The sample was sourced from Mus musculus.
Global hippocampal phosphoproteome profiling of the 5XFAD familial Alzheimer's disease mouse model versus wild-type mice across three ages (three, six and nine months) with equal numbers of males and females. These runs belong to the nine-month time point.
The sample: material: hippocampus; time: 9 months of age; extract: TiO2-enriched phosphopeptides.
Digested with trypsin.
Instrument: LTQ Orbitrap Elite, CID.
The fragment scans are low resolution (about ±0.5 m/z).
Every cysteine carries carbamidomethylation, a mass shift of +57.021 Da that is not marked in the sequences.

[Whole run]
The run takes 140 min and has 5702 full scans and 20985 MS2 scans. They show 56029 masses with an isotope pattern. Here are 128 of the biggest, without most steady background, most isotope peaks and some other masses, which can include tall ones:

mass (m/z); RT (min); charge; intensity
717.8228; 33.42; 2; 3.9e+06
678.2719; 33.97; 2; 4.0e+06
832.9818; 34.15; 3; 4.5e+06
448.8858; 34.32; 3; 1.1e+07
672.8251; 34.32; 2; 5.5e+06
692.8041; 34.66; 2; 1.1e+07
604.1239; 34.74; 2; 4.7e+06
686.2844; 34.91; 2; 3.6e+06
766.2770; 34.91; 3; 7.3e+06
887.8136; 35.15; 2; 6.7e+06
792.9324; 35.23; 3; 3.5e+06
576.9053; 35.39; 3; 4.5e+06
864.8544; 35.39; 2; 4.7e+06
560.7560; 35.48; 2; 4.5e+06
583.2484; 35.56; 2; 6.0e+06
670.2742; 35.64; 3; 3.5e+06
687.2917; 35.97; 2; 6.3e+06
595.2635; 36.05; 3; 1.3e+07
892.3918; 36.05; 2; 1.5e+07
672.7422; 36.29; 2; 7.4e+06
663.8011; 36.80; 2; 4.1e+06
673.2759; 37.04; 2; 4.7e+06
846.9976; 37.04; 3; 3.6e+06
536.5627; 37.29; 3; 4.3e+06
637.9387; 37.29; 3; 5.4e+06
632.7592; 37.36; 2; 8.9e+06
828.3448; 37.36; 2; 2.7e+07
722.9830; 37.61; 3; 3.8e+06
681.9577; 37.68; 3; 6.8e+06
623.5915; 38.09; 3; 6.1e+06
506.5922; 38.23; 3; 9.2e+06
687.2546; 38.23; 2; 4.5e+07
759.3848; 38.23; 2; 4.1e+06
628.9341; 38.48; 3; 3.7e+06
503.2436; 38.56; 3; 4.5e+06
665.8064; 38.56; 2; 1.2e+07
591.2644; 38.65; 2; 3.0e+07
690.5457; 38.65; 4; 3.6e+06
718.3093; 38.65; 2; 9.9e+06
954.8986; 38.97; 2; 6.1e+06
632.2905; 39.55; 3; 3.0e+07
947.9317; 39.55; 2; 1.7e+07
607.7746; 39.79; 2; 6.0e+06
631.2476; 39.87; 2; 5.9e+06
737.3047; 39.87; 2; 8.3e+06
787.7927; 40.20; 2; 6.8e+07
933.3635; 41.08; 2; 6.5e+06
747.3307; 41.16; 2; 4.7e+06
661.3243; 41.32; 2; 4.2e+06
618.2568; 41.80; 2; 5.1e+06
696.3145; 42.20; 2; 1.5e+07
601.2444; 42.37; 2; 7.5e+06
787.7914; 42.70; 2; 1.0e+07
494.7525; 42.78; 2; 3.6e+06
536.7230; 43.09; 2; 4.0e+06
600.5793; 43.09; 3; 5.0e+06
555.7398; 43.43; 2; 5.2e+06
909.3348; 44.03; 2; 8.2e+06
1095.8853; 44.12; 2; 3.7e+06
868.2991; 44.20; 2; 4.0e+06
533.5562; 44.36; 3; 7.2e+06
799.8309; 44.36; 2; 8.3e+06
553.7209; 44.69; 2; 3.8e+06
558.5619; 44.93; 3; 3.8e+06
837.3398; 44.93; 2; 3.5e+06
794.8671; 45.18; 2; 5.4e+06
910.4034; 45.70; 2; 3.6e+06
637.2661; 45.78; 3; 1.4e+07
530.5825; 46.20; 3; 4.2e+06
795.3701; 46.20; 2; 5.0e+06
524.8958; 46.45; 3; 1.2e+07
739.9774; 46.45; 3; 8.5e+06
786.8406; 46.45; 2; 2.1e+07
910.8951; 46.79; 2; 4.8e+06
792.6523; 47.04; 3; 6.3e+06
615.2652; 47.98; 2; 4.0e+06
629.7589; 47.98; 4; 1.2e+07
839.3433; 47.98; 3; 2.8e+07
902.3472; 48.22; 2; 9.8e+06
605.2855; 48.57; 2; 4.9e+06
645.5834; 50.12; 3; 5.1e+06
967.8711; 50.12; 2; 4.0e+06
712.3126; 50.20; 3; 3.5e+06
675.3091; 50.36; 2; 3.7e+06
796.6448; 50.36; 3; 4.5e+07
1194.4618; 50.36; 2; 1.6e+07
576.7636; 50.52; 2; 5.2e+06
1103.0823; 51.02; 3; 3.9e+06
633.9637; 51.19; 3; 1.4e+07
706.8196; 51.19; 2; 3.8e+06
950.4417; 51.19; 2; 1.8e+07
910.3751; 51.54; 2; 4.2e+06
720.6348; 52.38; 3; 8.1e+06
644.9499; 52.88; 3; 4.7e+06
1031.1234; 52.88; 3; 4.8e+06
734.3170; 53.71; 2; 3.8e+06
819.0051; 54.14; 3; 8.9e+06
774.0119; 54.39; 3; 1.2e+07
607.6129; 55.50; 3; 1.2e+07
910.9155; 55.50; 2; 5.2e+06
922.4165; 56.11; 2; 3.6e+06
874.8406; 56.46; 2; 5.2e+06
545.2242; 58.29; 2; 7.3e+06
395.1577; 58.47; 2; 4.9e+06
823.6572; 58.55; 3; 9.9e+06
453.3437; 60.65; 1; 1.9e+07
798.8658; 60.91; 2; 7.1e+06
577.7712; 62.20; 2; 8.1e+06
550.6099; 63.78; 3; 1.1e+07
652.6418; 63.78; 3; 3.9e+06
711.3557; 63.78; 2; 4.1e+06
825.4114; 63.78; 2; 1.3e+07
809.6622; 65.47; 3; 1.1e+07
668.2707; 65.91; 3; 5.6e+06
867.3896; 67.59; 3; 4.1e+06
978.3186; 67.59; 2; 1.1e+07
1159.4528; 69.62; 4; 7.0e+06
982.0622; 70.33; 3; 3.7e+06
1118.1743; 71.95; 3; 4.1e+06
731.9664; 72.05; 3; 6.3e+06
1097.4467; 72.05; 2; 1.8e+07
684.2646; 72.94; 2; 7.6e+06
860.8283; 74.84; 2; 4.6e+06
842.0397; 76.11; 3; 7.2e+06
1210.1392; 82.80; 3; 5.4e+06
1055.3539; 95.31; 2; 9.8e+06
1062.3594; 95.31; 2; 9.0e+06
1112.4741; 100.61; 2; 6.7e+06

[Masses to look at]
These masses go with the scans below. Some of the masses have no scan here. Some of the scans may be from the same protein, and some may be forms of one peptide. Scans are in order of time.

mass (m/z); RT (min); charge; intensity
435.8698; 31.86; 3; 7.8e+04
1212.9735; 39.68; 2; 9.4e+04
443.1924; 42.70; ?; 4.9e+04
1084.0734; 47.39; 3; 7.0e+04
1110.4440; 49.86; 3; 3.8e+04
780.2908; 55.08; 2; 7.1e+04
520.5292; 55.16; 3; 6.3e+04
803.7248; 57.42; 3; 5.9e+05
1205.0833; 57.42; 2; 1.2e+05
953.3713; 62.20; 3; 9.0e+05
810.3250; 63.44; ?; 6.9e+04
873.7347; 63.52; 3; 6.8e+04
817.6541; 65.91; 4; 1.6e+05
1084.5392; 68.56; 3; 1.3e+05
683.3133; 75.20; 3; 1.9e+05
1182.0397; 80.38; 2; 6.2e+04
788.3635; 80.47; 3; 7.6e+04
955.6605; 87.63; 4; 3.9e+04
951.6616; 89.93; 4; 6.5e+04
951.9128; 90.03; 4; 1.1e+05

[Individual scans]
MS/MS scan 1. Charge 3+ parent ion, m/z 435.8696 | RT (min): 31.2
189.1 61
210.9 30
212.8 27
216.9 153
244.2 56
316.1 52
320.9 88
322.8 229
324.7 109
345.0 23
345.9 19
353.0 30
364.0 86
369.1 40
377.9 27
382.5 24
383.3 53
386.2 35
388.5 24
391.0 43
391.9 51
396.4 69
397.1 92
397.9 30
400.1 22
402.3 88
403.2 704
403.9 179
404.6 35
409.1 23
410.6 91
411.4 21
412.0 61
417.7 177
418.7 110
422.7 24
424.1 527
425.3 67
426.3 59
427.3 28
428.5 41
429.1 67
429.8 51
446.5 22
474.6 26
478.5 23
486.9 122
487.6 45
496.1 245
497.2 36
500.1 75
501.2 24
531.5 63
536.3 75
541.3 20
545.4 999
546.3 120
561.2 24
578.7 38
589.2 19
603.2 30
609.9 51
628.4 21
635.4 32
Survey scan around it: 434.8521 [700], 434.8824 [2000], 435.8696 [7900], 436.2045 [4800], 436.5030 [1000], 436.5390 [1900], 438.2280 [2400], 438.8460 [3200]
Peak annotations: [(496.1, "y8^2"), (545.4, "y9^2"), (364.0, "y9^3"), (216.9, "b2"), (316.1, "b3"), (410.6, "b7^2"), (403.2, "prec-H3PO4^3")]
Peptide call: SEVQAHS(ph)PSRK (confidence 70%)
Protein: Microtubule-associated protein 2 (Map2, P20357), if the peptide is right

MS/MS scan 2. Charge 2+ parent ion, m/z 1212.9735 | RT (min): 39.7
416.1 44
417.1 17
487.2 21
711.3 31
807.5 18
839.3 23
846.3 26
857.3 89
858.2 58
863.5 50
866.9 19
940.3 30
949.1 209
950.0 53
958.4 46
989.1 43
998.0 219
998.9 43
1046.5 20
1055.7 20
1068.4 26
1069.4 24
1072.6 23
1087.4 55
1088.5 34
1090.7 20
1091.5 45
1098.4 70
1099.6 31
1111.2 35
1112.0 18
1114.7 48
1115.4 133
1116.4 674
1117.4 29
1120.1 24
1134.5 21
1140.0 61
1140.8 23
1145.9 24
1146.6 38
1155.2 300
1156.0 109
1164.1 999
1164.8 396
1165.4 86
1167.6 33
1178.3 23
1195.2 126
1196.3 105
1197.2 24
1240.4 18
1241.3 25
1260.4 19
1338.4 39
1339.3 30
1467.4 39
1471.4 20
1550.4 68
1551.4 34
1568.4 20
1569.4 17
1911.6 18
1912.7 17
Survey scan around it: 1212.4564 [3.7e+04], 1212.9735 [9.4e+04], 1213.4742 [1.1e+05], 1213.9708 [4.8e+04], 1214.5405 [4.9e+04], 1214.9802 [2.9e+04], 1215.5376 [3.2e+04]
Peak annotations: [(416.1, "y4"), (487.2, "y5"), (857.3, "y9"), (958.4, "y10"), (1087.4, "y11"), (998.0, "y19^2"), (1338.4, "b12"), (1467.4, "b13"), (1568.4, "b14"), (839.3, "y9-H2O"), (940.3, "y10-H2O"), (949.1, "y19-H3PO4^2"), (1068.4, "b10-H3PO4"), (1240.4, "b12-H3PO4"), (1550.4, "b14-H2O"), (1911.6, "b19-H3PO4"), (1164.1, "prec-H3PO4^2"), (417.1, "y4 isotope"), (858.2, "y9 isotope"), (1088.5, "y11 isotope"), (1339.3, "b12 isotope"), (1569.4, "b14 isotope"), (1912.7, "b19-H3PO4 isotope")]
Peptide call: GEEDGPEERS(ph)GDETPGSEAPGDK (confidence 98%)
Protein: Heterogeneous nuclear ribonucleoprotein U-like protein 2 (Hnrnpul2, Q00PI9)

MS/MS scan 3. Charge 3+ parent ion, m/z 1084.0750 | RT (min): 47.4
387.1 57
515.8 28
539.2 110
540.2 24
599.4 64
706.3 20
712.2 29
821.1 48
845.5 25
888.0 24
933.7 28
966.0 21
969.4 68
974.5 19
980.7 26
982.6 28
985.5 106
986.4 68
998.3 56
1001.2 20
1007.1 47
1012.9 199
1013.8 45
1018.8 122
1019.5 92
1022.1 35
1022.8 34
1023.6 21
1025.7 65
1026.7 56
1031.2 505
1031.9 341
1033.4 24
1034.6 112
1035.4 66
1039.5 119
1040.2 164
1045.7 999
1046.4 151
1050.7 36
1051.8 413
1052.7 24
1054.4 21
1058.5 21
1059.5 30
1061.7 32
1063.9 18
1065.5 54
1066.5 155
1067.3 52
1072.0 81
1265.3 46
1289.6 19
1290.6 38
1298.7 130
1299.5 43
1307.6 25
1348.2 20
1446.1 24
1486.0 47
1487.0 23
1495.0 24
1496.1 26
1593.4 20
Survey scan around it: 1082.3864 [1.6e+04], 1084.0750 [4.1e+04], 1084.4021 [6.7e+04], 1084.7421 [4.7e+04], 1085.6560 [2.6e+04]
Peak annotations: [(539.2, "y5"), (706.3, "y6"), (515.8, "y9^2"), (599.4, "y10^2"), (821.1, "y14^2"), (1066.5, "b9-H3PO4"), (1593.4, "b13-NH3"), (1061.7, "b18-H3PO4^2"), (1307.6, "b22-H3PO4^2"), (1018.8, "b17-NH3^2 or b17-H2O^2"), (1051.8, "prec-H3PO4^3"), (540.2, "y5 isotope"), (1067.3, "b9-H3PO4 isotope")]
Peptide call: EES(ph)EDDQNHSDEDNTEVS(ph)PVKS(ph)PPTPK (confidence 40%); EES(ph)EDDQNHSDEDNT(ph)EVSPVKS(ph)PPTPK (confidence 10%); EES(ph)EDDQNHS(ph)DEDNTEVSPVKS(ph)PPTPK (confidence 10%); EESEDDQNHS(ph)DEDNTEVS(ph)PVKS(ph)PPTPK (confidence 10%)
Localization is not certain.
Protein: Ras-specific guanine nucleotide-releasing factor 1 (Rasgrf1, P27671), if the peptide is right

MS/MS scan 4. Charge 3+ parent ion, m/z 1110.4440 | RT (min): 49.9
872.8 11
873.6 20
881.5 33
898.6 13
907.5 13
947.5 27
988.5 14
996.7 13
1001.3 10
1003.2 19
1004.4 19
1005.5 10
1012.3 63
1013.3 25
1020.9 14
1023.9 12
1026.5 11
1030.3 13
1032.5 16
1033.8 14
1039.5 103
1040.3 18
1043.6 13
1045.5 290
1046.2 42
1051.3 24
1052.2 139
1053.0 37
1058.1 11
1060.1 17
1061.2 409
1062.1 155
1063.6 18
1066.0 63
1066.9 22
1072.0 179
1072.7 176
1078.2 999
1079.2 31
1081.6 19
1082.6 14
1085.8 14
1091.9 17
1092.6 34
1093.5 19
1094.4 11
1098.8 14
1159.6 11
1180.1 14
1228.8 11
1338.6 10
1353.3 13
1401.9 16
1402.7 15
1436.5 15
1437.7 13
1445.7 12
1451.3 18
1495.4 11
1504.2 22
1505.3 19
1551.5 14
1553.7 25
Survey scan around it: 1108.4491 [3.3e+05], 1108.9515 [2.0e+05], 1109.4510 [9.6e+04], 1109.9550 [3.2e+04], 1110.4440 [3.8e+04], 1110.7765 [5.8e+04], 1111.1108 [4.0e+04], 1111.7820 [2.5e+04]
Peak annotations: [(1504.2, "y26-H3PO4^2"), (1078.2, "prec-H3PO4^3")]
Peptide call: HSS(ph)DVLKEESEDDQNHS(ph)DEDNTEVSPVK (confidence 25%); HSSDVLKEES(ph)EDDQNHS(ph)DEDNTEVSPVK (confidence 20%); HS(ph)SDVLKEESEDDQNHS(ph)DEDNTEVSPVK (confidence 15%); HSS(ph)DVLKEESEDDQNHSDEDNTEVS(ph)PVK (confidence 5%)
Localization is not certain.
Protein: Ras-specific guanine nucleotide-releasing factor 1 (Rasgrf1, P27671), if the peptide is right

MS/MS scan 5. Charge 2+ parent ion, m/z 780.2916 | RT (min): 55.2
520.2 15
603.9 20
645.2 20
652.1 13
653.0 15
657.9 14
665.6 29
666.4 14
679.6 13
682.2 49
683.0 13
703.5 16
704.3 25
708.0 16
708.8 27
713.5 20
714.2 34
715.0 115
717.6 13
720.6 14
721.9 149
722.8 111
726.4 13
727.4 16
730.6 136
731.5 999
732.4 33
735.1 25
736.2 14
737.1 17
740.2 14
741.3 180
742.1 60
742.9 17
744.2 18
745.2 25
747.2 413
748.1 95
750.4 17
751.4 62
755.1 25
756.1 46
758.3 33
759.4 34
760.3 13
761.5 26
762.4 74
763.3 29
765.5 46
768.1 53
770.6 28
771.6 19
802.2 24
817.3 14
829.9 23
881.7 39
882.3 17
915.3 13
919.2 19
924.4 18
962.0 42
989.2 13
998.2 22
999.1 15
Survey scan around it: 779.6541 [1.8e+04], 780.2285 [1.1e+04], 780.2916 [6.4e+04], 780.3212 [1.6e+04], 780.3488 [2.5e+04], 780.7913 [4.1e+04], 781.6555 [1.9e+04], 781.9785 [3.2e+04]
Peak annotations: [(802.2, "y6"), (715.0, "y11^2"), (645.2, "b5"), (758.3, "b6"), (704.3, "y6-H3PO4"), (741.3, "b6-NH3"), (731.5, "prec-H3PO4^2"), (742.1, "b6-NH3 isotope")]
Peptide call: MNDFHIS(ph)DDEEK (confidence 90%)
Protein: Microtubule-associated protein 9 (Map9, Q3TRR0)

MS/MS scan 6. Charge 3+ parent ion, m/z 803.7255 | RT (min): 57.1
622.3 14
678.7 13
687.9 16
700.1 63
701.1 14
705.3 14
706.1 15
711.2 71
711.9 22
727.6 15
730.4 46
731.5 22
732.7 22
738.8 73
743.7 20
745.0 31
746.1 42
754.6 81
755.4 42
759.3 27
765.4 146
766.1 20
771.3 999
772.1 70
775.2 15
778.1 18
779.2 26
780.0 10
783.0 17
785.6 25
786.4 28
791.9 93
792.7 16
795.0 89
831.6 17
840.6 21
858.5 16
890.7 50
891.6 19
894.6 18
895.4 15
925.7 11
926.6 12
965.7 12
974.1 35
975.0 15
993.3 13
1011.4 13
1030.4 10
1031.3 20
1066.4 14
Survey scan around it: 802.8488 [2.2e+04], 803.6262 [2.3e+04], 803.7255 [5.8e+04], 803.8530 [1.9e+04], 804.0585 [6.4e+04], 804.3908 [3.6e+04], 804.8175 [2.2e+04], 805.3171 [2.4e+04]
Peak annotations: [(730.4, "y7"), (700.1, "y13^2"), (890.7, "y16^2"), (974.1, "y17^2"), (771.3, "prec-H3PO4^3"), (731.5, "y7 isotope")]
Peptide call: T(ph)PALS(ph)PQRPLTTQQPQSGTLK (confidence 90%)
Protein: Synapsin-2 (Syn2, Q64332)

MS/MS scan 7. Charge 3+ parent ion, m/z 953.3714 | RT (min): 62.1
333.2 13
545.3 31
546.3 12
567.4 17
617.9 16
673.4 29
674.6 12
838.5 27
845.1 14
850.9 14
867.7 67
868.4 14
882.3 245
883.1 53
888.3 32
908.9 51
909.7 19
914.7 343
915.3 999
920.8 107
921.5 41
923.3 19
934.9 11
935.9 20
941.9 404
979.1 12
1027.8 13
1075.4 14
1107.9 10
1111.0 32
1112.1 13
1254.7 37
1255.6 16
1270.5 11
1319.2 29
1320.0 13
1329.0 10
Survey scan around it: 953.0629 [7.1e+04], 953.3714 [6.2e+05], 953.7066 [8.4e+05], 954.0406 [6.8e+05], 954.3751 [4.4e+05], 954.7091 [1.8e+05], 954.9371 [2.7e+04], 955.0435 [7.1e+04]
Peak annotations: [(545.3, "y5"), (673.4, "y6"), (915.3, "y16^2"), (1111.0, "y19^2"), (838.5, "y21^3"), (867.7, "y22^3"), (1254.7, "b21-H2O^2"), (1319.2, "b22-H2O^2"), (920.8, "prec-H3PO4^3"), (546.3, "y5 isotope"), (674.6, "y6 isotope")]
Peptide call: EESYES(ph)S(ph)GEHESLTMESLKPDEGK (confidence 20%); EESYES(ph)SGEHES(ph)LTMESLKPDEGK (confidence 15%); EES(ph)YESS(ph)GEHESLTMESLKPDEGK (confidence 10%); EES(ph)YES(ph)SGEHESLTMESLKPDEGK (confidence 10%)
Localization is not certain.
Protein: Microtubule-associated protein 2 (Map2, P20357), if the peptide is right

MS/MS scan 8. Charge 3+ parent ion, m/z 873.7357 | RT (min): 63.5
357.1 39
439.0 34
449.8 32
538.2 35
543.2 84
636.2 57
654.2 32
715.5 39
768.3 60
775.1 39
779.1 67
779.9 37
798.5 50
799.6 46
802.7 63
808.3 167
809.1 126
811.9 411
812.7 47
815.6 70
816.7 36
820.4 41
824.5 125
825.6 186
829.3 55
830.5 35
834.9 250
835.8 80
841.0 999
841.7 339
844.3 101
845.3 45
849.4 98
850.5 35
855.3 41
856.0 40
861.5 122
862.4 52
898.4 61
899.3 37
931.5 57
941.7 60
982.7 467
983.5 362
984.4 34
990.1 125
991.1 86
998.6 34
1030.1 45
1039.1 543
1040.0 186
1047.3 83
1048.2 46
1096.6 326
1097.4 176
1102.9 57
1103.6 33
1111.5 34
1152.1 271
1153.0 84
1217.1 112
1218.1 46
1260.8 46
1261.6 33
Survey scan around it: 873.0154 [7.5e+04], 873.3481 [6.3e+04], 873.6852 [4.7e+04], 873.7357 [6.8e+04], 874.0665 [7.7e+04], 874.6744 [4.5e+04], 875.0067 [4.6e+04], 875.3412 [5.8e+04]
Peak annotations: [(1039.1, "y18^2"), (1096.6, "y19^2"), (1217.1, "y21^2"), (811.9, "y21^3"), (1260.8, "y22^2"), (543.2, "b5"), (982.7, "b10"), (941.7, "y17-H3PO4^2"), (1111.5, "y20-H3PO4^2"), (808.3, "y22-H3PO4^3"), (834.9, "y22-H2O^3"), (990.1, "y18-H3PO4^2 or y17^2")]
Peptide call: VSLQDPSALATS(ph)KESS(ph)KDEEPLK (confidence 25%); VSLQDPSALATS(ph)KES(ph)SKDEEPLK (confidence 25%); VSLQDPSALATSKES(ph)S(ph)KDEEPLK (confidence 20%); VSLQDPSALAT(ph)SKESS(ph)KDEEPLK (confidence 10%)
Localization is not certain.
Protein: Microtubule-associated protein 2 (Map2, P20357), if the peptide is right

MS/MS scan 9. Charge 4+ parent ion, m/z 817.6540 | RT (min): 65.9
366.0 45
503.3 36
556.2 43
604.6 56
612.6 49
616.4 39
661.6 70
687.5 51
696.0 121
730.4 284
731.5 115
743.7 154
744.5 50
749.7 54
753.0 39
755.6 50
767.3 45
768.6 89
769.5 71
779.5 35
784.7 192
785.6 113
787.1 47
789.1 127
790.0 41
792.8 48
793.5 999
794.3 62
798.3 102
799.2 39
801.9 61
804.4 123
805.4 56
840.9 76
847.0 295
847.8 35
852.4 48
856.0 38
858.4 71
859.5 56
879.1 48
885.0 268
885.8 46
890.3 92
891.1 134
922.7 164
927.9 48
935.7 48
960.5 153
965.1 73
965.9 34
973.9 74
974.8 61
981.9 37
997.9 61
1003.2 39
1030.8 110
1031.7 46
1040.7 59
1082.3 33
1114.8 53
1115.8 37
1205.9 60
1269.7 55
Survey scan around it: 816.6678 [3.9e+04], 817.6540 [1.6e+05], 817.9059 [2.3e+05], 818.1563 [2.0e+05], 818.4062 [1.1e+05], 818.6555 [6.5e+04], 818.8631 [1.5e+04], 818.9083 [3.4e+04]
Peak annotations: [(730.4, "y7"), (858.4, "y8"), (890.3, "y16^2"), (1030.8, "y18^2"), (743.7, "y20^3"), (885.0, "y23^3"), (922.7, "y24^3"), (960.5, "y25^3"), (503.3, "b4"), (804.4, "b20^3"), (847.0, "b21^3"), (612.6, "b11-H3PO4^2"), (696.0, "b12-H3PO4^2"), (793.5, "prec-H3PO4^4"), (731.5, "y7 isotope")]
Peptide call: M(ox)NQLLSRT(ph)PALS(ph)PQRPLTTQQPQSGTLK (confidence 65%); M(ox)NQLLS(ph)RTPALS(ph)PQRPLTTQQPQSGTLK (confidence 25%)
Localization is not certain.
Protein: Synapsin-2 (Syn2, Q64332)

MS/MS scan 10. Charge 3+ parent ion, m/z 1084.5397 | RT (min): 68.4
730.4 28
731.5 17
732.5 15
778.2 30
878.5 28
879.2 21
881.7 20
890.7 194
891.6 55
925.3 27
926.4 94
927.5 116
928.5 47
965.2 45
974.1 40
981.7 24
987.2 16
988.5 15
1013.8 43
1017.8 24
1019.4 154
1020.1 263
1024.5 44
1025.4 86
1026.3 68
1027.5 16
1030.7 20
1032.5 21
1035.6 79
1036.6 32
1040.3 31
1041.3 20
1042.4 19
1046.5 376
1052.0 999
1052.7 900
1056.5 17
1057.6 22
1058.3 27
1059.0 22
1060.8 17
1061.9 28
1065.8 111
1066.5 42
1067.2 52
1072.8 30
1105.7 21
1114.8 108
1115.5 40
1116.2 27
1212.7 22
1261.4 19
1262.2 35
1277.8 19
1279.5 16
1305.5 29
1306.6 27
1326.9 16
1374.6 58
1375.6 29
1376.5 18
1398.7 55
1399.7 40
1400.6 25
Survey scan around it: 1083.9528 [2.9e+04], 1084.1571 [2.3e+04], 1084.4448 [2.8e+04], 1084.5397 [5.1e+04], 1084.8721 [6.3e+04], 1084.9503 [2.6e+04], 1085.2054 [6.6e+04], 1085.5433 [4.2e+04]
Against scan 6, the neutral mass is about 842.44 Da heavier. The peaks in common include that scan's y7, y16^2 and y17^2.
Peak annotations: [(730.4, "y7"), (1398.7, "y13"), (778.2, "y14^2"), (890.7, "y16^2"), (974.1, "y17^2"), (1114.8, "y20^2"), (1024.5, "b8"), (1305.5, "b11"), (1032.5, "b17^2"), (981.7, "y18-H3PO4^2"), (1116.2, "y21-H3PO4^2"), (926.4, "b8-H3PO4"), (878.5, "b15-H3PO4^2"), (1212.7, "b21-H3PO4^2"), (1065.8, "y20-H3PO4^2 or y19^2"), (1052.0, "prec-H3PO4^3"), (731.5, "y7 isotope"), (1306.6, "b11 isotope"), (1399.7, "y13 isotope")]
Peptide call: MNQLLS(ph)RTPALS(ph)PQRPLTTQQPQSGTLK (confidence 60%); MNQLLSRT(ph)PALS(ph)PQRPLTTQQPQSGTLK (confidence 30%)
Localization is not certain.
Protein: Synapsin-2 (Syn2, Q64332)

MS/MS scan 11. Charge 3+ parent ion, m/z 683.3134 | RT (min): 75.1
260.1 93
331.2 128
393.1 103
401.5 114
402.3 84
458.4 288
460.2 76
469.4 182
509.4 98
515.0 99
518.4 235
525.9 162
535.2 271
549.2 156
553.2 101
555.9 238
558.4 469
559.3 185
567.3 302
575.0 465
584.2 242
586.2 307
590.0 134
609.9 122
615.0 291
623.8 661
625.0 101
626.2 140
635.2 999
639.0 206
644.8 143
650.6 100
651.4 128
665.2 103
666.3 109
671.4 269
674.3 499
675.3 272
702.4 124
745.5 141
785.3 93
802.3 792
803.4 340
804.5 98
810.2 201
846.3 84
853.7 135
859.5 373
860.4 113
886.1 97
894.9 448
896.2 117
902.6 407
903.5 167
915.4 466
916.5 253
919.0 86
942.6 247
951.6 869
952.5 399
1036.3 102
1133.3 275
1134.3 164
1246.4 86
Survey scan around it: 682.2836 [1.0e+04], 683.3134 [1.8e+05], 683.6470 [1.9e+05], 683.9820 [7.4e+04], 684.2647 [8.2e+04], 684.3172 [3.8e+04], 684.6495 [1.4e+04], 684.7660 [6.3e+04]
Peak annotations: [(260.1, "y2"), (331.2, "y3"), (674.3, "y6"), (802.3, "y7"), (915.4, "y8"), (458.4, "y8^2"), (515.0, "y9^2"), (896.2, "y15^2"), (1133.3, "b9"), (567.3, "b9^2"), (1246.4, "b10"), (623.8, "b10^2"), (745.5, "b12^2"), (859.5, "b14^2"), (894.9, "b15^2"), (951.6, "b16^2"), (785.3, "y7-NH3"), (549.2, "y10-H3PO4^2"), (518.4, "b9-H3PO4^2"), (558.4, "b9-H2O^2"), (575.0, "b10-H3PO4^2"), (639.0, "b11-H3PO4^2"), (902.6, "b16-H3PO4^2"), (810.2, "b14-H3PO4^2 or b13^2"), (650.6, "prec-H3PO4^3"), (675.3, "y6 isotope"), (803.4, "y7 isotope"), (916.5, "y8 isotope"), (1134.3, "b9 isotope")]
Peptide call: KETS(ph)PETS(ph)LIQDEVALK (confidence 45%); KET(ph)S(ph)PETSLIQDEVALK (confidence 25%); KETS(ph)PET(ph)SLIQDEVALK (confidence 20%); KET(ph)SPETS(ph)LIQDEVALK (confidence 5%)
Localization is not certain.
Protein: Microtubule-associated protein 2 (Map2, P20357)

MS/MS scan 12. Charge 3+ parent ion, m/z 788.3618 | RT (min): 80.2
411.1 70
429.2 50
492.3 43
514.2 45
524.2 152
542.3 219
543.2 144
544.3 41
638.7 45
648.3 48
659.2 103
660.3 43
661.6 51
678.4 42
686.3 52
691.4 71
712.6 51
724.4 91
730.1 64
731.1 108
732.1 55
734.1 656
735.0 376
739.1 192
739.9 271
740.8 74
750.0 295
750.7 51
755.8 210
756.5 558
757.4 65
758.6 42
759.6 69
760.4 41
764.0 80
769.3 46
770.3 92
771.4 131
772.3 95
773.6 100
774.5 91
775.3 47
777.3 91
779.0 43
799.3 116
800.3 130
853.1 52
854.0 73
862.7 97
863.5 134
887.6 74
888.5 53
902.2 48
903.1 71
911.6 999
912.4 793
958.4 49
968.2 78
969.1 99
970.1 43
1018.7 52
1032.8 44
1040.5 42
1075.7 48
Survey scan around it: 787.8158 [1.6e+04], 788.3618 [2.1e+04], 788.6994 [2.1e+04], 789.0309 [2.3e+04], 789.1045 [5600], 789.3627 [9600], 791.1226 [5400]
Peak annotations: [(492.3, "y4"), (659.2, "y5"), (958.4, "y8"), (911.6, "y16^2"), (429.2, "b4"), (542.3, "b5"), (799.3, "b7"), (739.1, "b14^2"), (411.1, "b4-H2O"), (524.2, "b5-H2O"), (771.4, "a7"), (734.1, "y14-H3PO4^2 or y13^2"), (862.7, "y15^2 or y16-H3PO4^2"), (755.8, "prec-H3PO4^3"), (660.3, "y5 isotope")]
Peptide call: LSVEIPCPPPVSEADLS(ph)TDEK (confidence 85%); LSVEIPCPPPVSEADLST(ph)DEK (confidence 15%)
Localization is not certain.
Protein: Microtubule-associated protein 2 (Map2, P20357)

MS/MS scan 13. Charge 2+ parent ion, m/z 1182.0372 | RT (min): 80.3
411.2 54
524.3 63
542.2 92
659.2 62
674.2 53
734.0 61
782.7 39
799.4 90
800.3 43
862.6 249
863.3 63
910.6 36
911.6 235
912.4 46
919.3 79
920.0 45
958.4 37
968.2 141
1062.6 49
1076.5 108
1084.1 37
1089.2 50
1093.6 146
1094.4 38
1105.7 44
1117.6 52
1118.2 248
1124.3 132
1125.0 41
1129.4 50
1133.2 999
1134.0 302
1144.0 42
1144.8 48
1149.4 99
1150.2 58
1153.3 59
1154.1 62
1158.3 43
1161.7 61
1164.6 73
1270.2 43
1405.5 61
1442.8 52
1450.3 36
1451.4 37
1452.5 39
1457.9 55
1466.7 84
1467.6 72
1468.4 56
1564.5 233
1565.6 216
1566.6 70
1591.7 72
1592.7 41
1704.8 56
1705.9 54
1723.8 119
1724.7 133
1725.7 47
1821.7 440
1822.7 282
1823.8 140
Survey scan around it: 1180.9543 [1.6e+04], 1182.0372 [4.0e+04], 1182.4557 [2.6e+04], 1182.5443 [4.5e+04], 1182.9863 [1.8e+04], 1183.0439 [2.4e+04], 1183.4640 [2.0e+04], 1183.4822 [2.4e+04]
The same neutral mass as scan 12, in a different charge state and at about the same time. Shared peaks include that scan's b5, b7, y5, y8 and y16^2.
Peak annotations: [(659.2, "y5"), (958.4, "y8"), (1564.5, "y14"), (782.7, "y14^2"), (1821.7, "y16"), (911.6, "y16^2"), (968.2, "y17^2"), (542.2, "b5"), (799.4, "b7"), (1405.5, "b13"), (1591.7, "b15"), (1704.8, "b16"), (674.2, "y6-H3PO4"), (1466.7, "y14-H3PO4"), (1723.8, "y16-H3PO4"), (411.2, "b4-H2O"), (524.3, "b5-H2O"), (862.6, "y16-H3PO4^2 or y15^2"), (1076.5, "y10-H3PO4 or y20-H3PO4^2"), (1133.2, "prec-H3PO4^2"), (800.3, "b7 isotope"), (1565.6, "y14 isotope"), (1592.7, "b15 isotope"), (1705.9, "b16 isotope"), (1822.7, "y16 isotope")]
Peptide call: LSVEIPCPPPVSEADLS(ph)TDEK (confidence 65%); LSVEIPCPPPVSEADLST(ph)DEK (confidence 30%)
Localization is not certain.
Protein: Microtubule-associated protein 2 (Map2, P20357)

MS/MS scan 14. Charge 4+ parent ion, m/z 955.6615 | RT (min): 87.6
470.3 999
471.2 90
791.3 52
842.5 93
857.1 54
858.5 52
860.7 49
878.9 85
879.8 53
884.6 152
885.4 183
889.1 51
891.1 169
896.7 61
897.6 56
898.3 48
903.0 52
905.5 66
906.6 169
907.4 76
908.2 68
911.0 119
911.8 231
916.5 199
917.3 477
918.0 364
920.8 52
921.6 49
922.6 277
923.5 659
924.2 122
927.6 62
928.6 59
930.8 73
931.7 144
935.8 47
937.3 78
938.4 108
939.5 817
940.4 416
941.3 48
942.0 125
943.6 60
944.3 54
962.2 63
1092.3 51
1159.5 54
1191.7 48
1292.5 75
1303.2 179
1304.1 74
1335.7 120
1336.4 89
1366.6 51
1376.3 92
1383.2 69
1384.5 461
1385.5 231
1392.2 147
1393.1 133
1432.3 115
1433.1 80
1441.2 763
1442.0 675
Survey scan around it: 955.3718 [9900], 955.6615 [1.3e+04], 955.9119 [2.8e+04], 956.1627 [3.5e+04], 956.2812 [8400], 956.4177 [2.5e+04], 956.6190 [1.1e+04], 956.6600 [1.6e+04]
Peak annotations: [(842.5, "y8"), (939.5, "y9"), (470.3, "y9^2"), (1159.5, "b21^2"), (1303.2, "b24^2"), (1384.5, "b25^2"), (1441.2, "b26^2"), (922.6, "y9-NH3"), (938.4, "y17-H2O^2"), (1335.7, "b25-H3PO4^2"), (1392.2, "b26-H3PO4^2"), (911.8, "b17-NH3^2 or b17-H2O^2"), (940.4, "y9 isotope")]
Peptide call: GHDLS(ph)PLASDILTNTS(ph)GSM(ox)DEGDDYLPPTTPAVEK (confidence 10%); GHDLS(ph)PLASDILTNTSGS(ph)M(ox)DEGDDYLPPTTPAVEK (confidence 10%); GHDLS(ph)PLAS(ph)DILTNTSGSM(ox)DEGDDYLPPTTPAVEK (confidence 10%)
Localization is not certain.
Protein: Microtubule-associated protein 2 (Map2, P20357), if the peptide is right

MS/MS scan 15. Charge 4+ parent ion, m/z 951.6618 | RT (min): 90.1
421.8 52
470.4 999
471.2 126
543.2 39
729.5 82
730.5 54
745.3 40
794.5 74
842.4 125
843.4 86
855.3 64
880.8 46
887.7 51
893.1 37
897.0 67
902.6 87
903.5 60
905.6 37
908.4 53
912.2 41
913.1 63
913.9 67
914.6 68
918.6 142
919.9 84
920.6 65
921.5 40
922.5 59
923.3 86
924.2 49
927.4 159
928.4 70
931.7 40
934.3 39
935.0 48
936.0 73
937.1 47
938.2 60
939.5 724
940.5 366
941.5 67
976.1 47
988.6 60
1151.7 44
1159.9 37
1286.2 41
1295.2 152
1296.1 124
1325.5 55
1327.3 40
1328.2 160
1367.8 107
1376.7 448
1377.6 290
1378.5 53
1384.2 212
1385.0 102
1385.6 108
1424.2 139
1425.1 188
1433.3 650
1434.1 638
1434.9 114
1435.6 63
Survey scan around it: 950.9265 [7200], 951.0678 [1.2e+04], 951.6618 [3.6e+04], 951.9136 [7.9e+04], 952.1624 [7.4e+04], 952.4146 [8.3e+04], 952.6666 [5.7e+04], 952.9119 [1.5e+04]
Peak annotations: [(543.2, "y5"), (745.3, "y7"), (842.4, "y8"), (421.8, "y8^2"), (470.4, "y9^2"), (920.6, "b17^2"), (1151.7, "b21^2"), (1295.2, "b24^2"), (1376.7, "b25^2"), (1433.3, "b26^2"), (922.5, "y9-NH3"), (1367.8, "b25-H2O^2"), (1384.2, "b26-H3PO4^2"), (939.5, "y9 or y17^2"), (927.4, "prec-H3PO4^4"), (843.4, "y8 isotope")]
Peptide call: GHDLS(ph)PLASDILTNTS(ph)GSMDEGDDYLPPTTPAVEK (confidence 15%); GHDLS(ph)PLASDILTNTSGS(ph)MDEGDDYLPPTTPAVEK (confidence 15%); GHDLS(ph)PLAS(ph)DILTNTSGSMDEGDDYLPPTTPAVEK (confidence 10%); GHDLS(ph)PLASDILTNT(ph)SGSMDEGDDYLPPTTPAVEK (confidence 10%)
Localization is not certain.
Protein: Microtubule-associated protein 2 (Map2, P20357), if the peptide is right

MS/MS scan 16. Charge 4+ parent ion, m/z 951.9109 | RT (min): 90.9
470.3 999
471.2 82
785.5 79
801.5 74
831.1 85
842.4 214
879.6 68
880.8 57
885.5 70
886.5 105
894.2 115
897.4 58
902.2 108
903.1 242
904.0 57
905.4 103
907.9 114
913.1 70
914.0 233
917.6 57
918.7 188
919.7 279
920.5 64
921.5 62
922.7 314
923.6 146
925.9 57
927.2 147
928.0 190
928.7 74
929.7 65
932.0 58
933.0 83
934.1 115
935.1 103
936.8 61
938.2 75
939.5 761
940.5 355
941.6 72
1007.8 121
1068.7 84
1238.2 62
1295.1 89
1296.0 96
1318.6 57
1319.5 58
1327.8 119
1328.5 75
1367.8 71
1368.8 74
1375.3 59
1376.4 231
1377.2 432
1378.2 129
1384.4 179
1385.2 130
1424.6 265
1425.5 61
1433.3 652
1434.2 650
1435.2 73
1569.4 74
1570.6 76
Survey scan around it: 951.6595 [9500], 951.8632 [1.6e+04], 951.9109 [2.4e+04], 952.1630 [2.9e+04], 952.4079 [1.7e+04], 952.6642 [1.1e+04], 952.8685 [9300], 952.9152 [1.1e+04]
Peak annotations: [(842.4, "y8"), (939.5, "y9"), (470.3, "y9^2"), (1295.1, "b24^2"), (1376.4, "b25^2"), (1433.3, "b26^2"), (1327.8, "b25-H3PO4^2"), (1384.4, "b26-H3PO4^2"), (927.2, "prec-H3PO4^4"), (940.5, "y9 isotope")]
Peptide call: GHDLS(ph)PLASDILTNTS(ph)GSMDEGDDYLPPTTPAVEK via the M+1 peak (confidence 10%); GHDLS(ph)PLASDILTNTSGS(ph)MDEGDDYLPPTTPAVEK via the M+1 peak (confidence 10%); GHDLS(ph)PLAS(ph)DILTNTSGSMDEGDDYLPPTTPAVEK via the M+1 peak (confidence 10%); GHDLS(ph)PLASDILTNTSGSMDEGDDY(ph)LPPTTPAVEK via the M+1 peak (confidence 5%)
Localization is not certain.
Protein: Microtubule-associated protein 2 (Map2, P20357), if the peptide is right

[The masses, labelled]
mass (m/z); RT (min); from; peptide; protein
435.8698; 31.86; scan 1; SEVQAHS(ph)PSRK (uncertain); Map2, if the peptide is right
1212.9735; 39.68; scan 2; GEEDGPEERS(ph)GDETPGSEAPGDK; Hnrnpul2
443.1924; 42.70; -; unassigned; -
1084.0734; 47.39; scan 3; EES(ph)EDDQNHSDEDNTEVS(ph)PVKS(ph)PPTPK (only a guess); Rasgrf1, if the peptide is right
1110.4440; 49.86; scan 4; HSS(ph)DVLKEESEDDQNHS(ph)DEDNTEVSPVK (only a guess); Rasgrf1, if the peptide is right
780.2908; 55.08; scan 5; MNDFHIS(ph)DDEEK; Map9
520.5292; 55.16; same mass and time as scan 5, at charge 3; MNDFHIS(ph)DDEEK; Map9
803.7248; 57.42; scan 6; T(ph)PALS(ph)PQRPLTTQQPQSGTLK; Syn2
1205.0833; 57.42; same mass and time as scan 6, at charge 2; T(ph)PALS(ph)PQRPLTTQQPQSGTLK; Syn2
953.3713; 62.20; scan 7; EESYES(ph)S(ph)GEHESLTMESLKPDEGK (only a guess); Map2, if the peptide is right
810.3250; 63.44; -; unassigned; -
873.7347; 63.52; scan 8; VSLQDPSALATS(ph)KESS(ph)KDEEPLK (only a guess); Map2, if the peptide is right
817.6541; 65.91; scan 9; M(ox)NQLLSRT(ph)PALS(ph)PQRPLTTQQPQSGTLK (site uncertain); Syn2
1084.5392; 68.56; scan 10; MNQLLS(ph)RTPALS(ph)PQRPLTTQQPQSGTLK (site uncertain); Syn2
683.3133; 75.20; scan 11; KETS(ph)PETS(ph)LIQDEVALK (site uncertain); Map2
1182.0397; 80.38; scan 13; LSVEIPCPPPVSEADLS(ph)TDEK (site uncertain); Map2
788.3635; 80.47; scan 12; LSVEIPCPPPVSEADLS(ph)TDEK (site uncertain); Map2
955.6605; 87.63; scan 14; GHDLS(ph)PLASDILTNTS(ph)GSM(ox)DEGDDYLPPTTPAVEK (only a guess); Map2, if the peptide is right
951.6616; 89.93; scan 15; GHDLS(ph)PLASDILTNTS(ph)GSMDEGDDYLPPTTPAVEK (only a guess); Map2, if the peptide is right
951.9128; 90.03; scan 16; GHDLS(ph)PLASDILTNTS(ph)GSMDEGDDYLPPTTPAVEK via the M+1 peak (only a guess); Map2, if the peptide is right

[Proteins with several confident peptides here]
- Scans 6, 9 and 10: 2 peptides of Synapsin-2 (Syn2, Q64332). These scans cover residues 415-442 of its 586 residues.
- Scans 11, 12 and 13: 2 peptides of Microtubule-associated protein 2 (Map2, P20357). These scans cover residues 1158-1195 of its 1828 residues. Scans 1, 7, 8, 14, 15 and 16 may belong here too.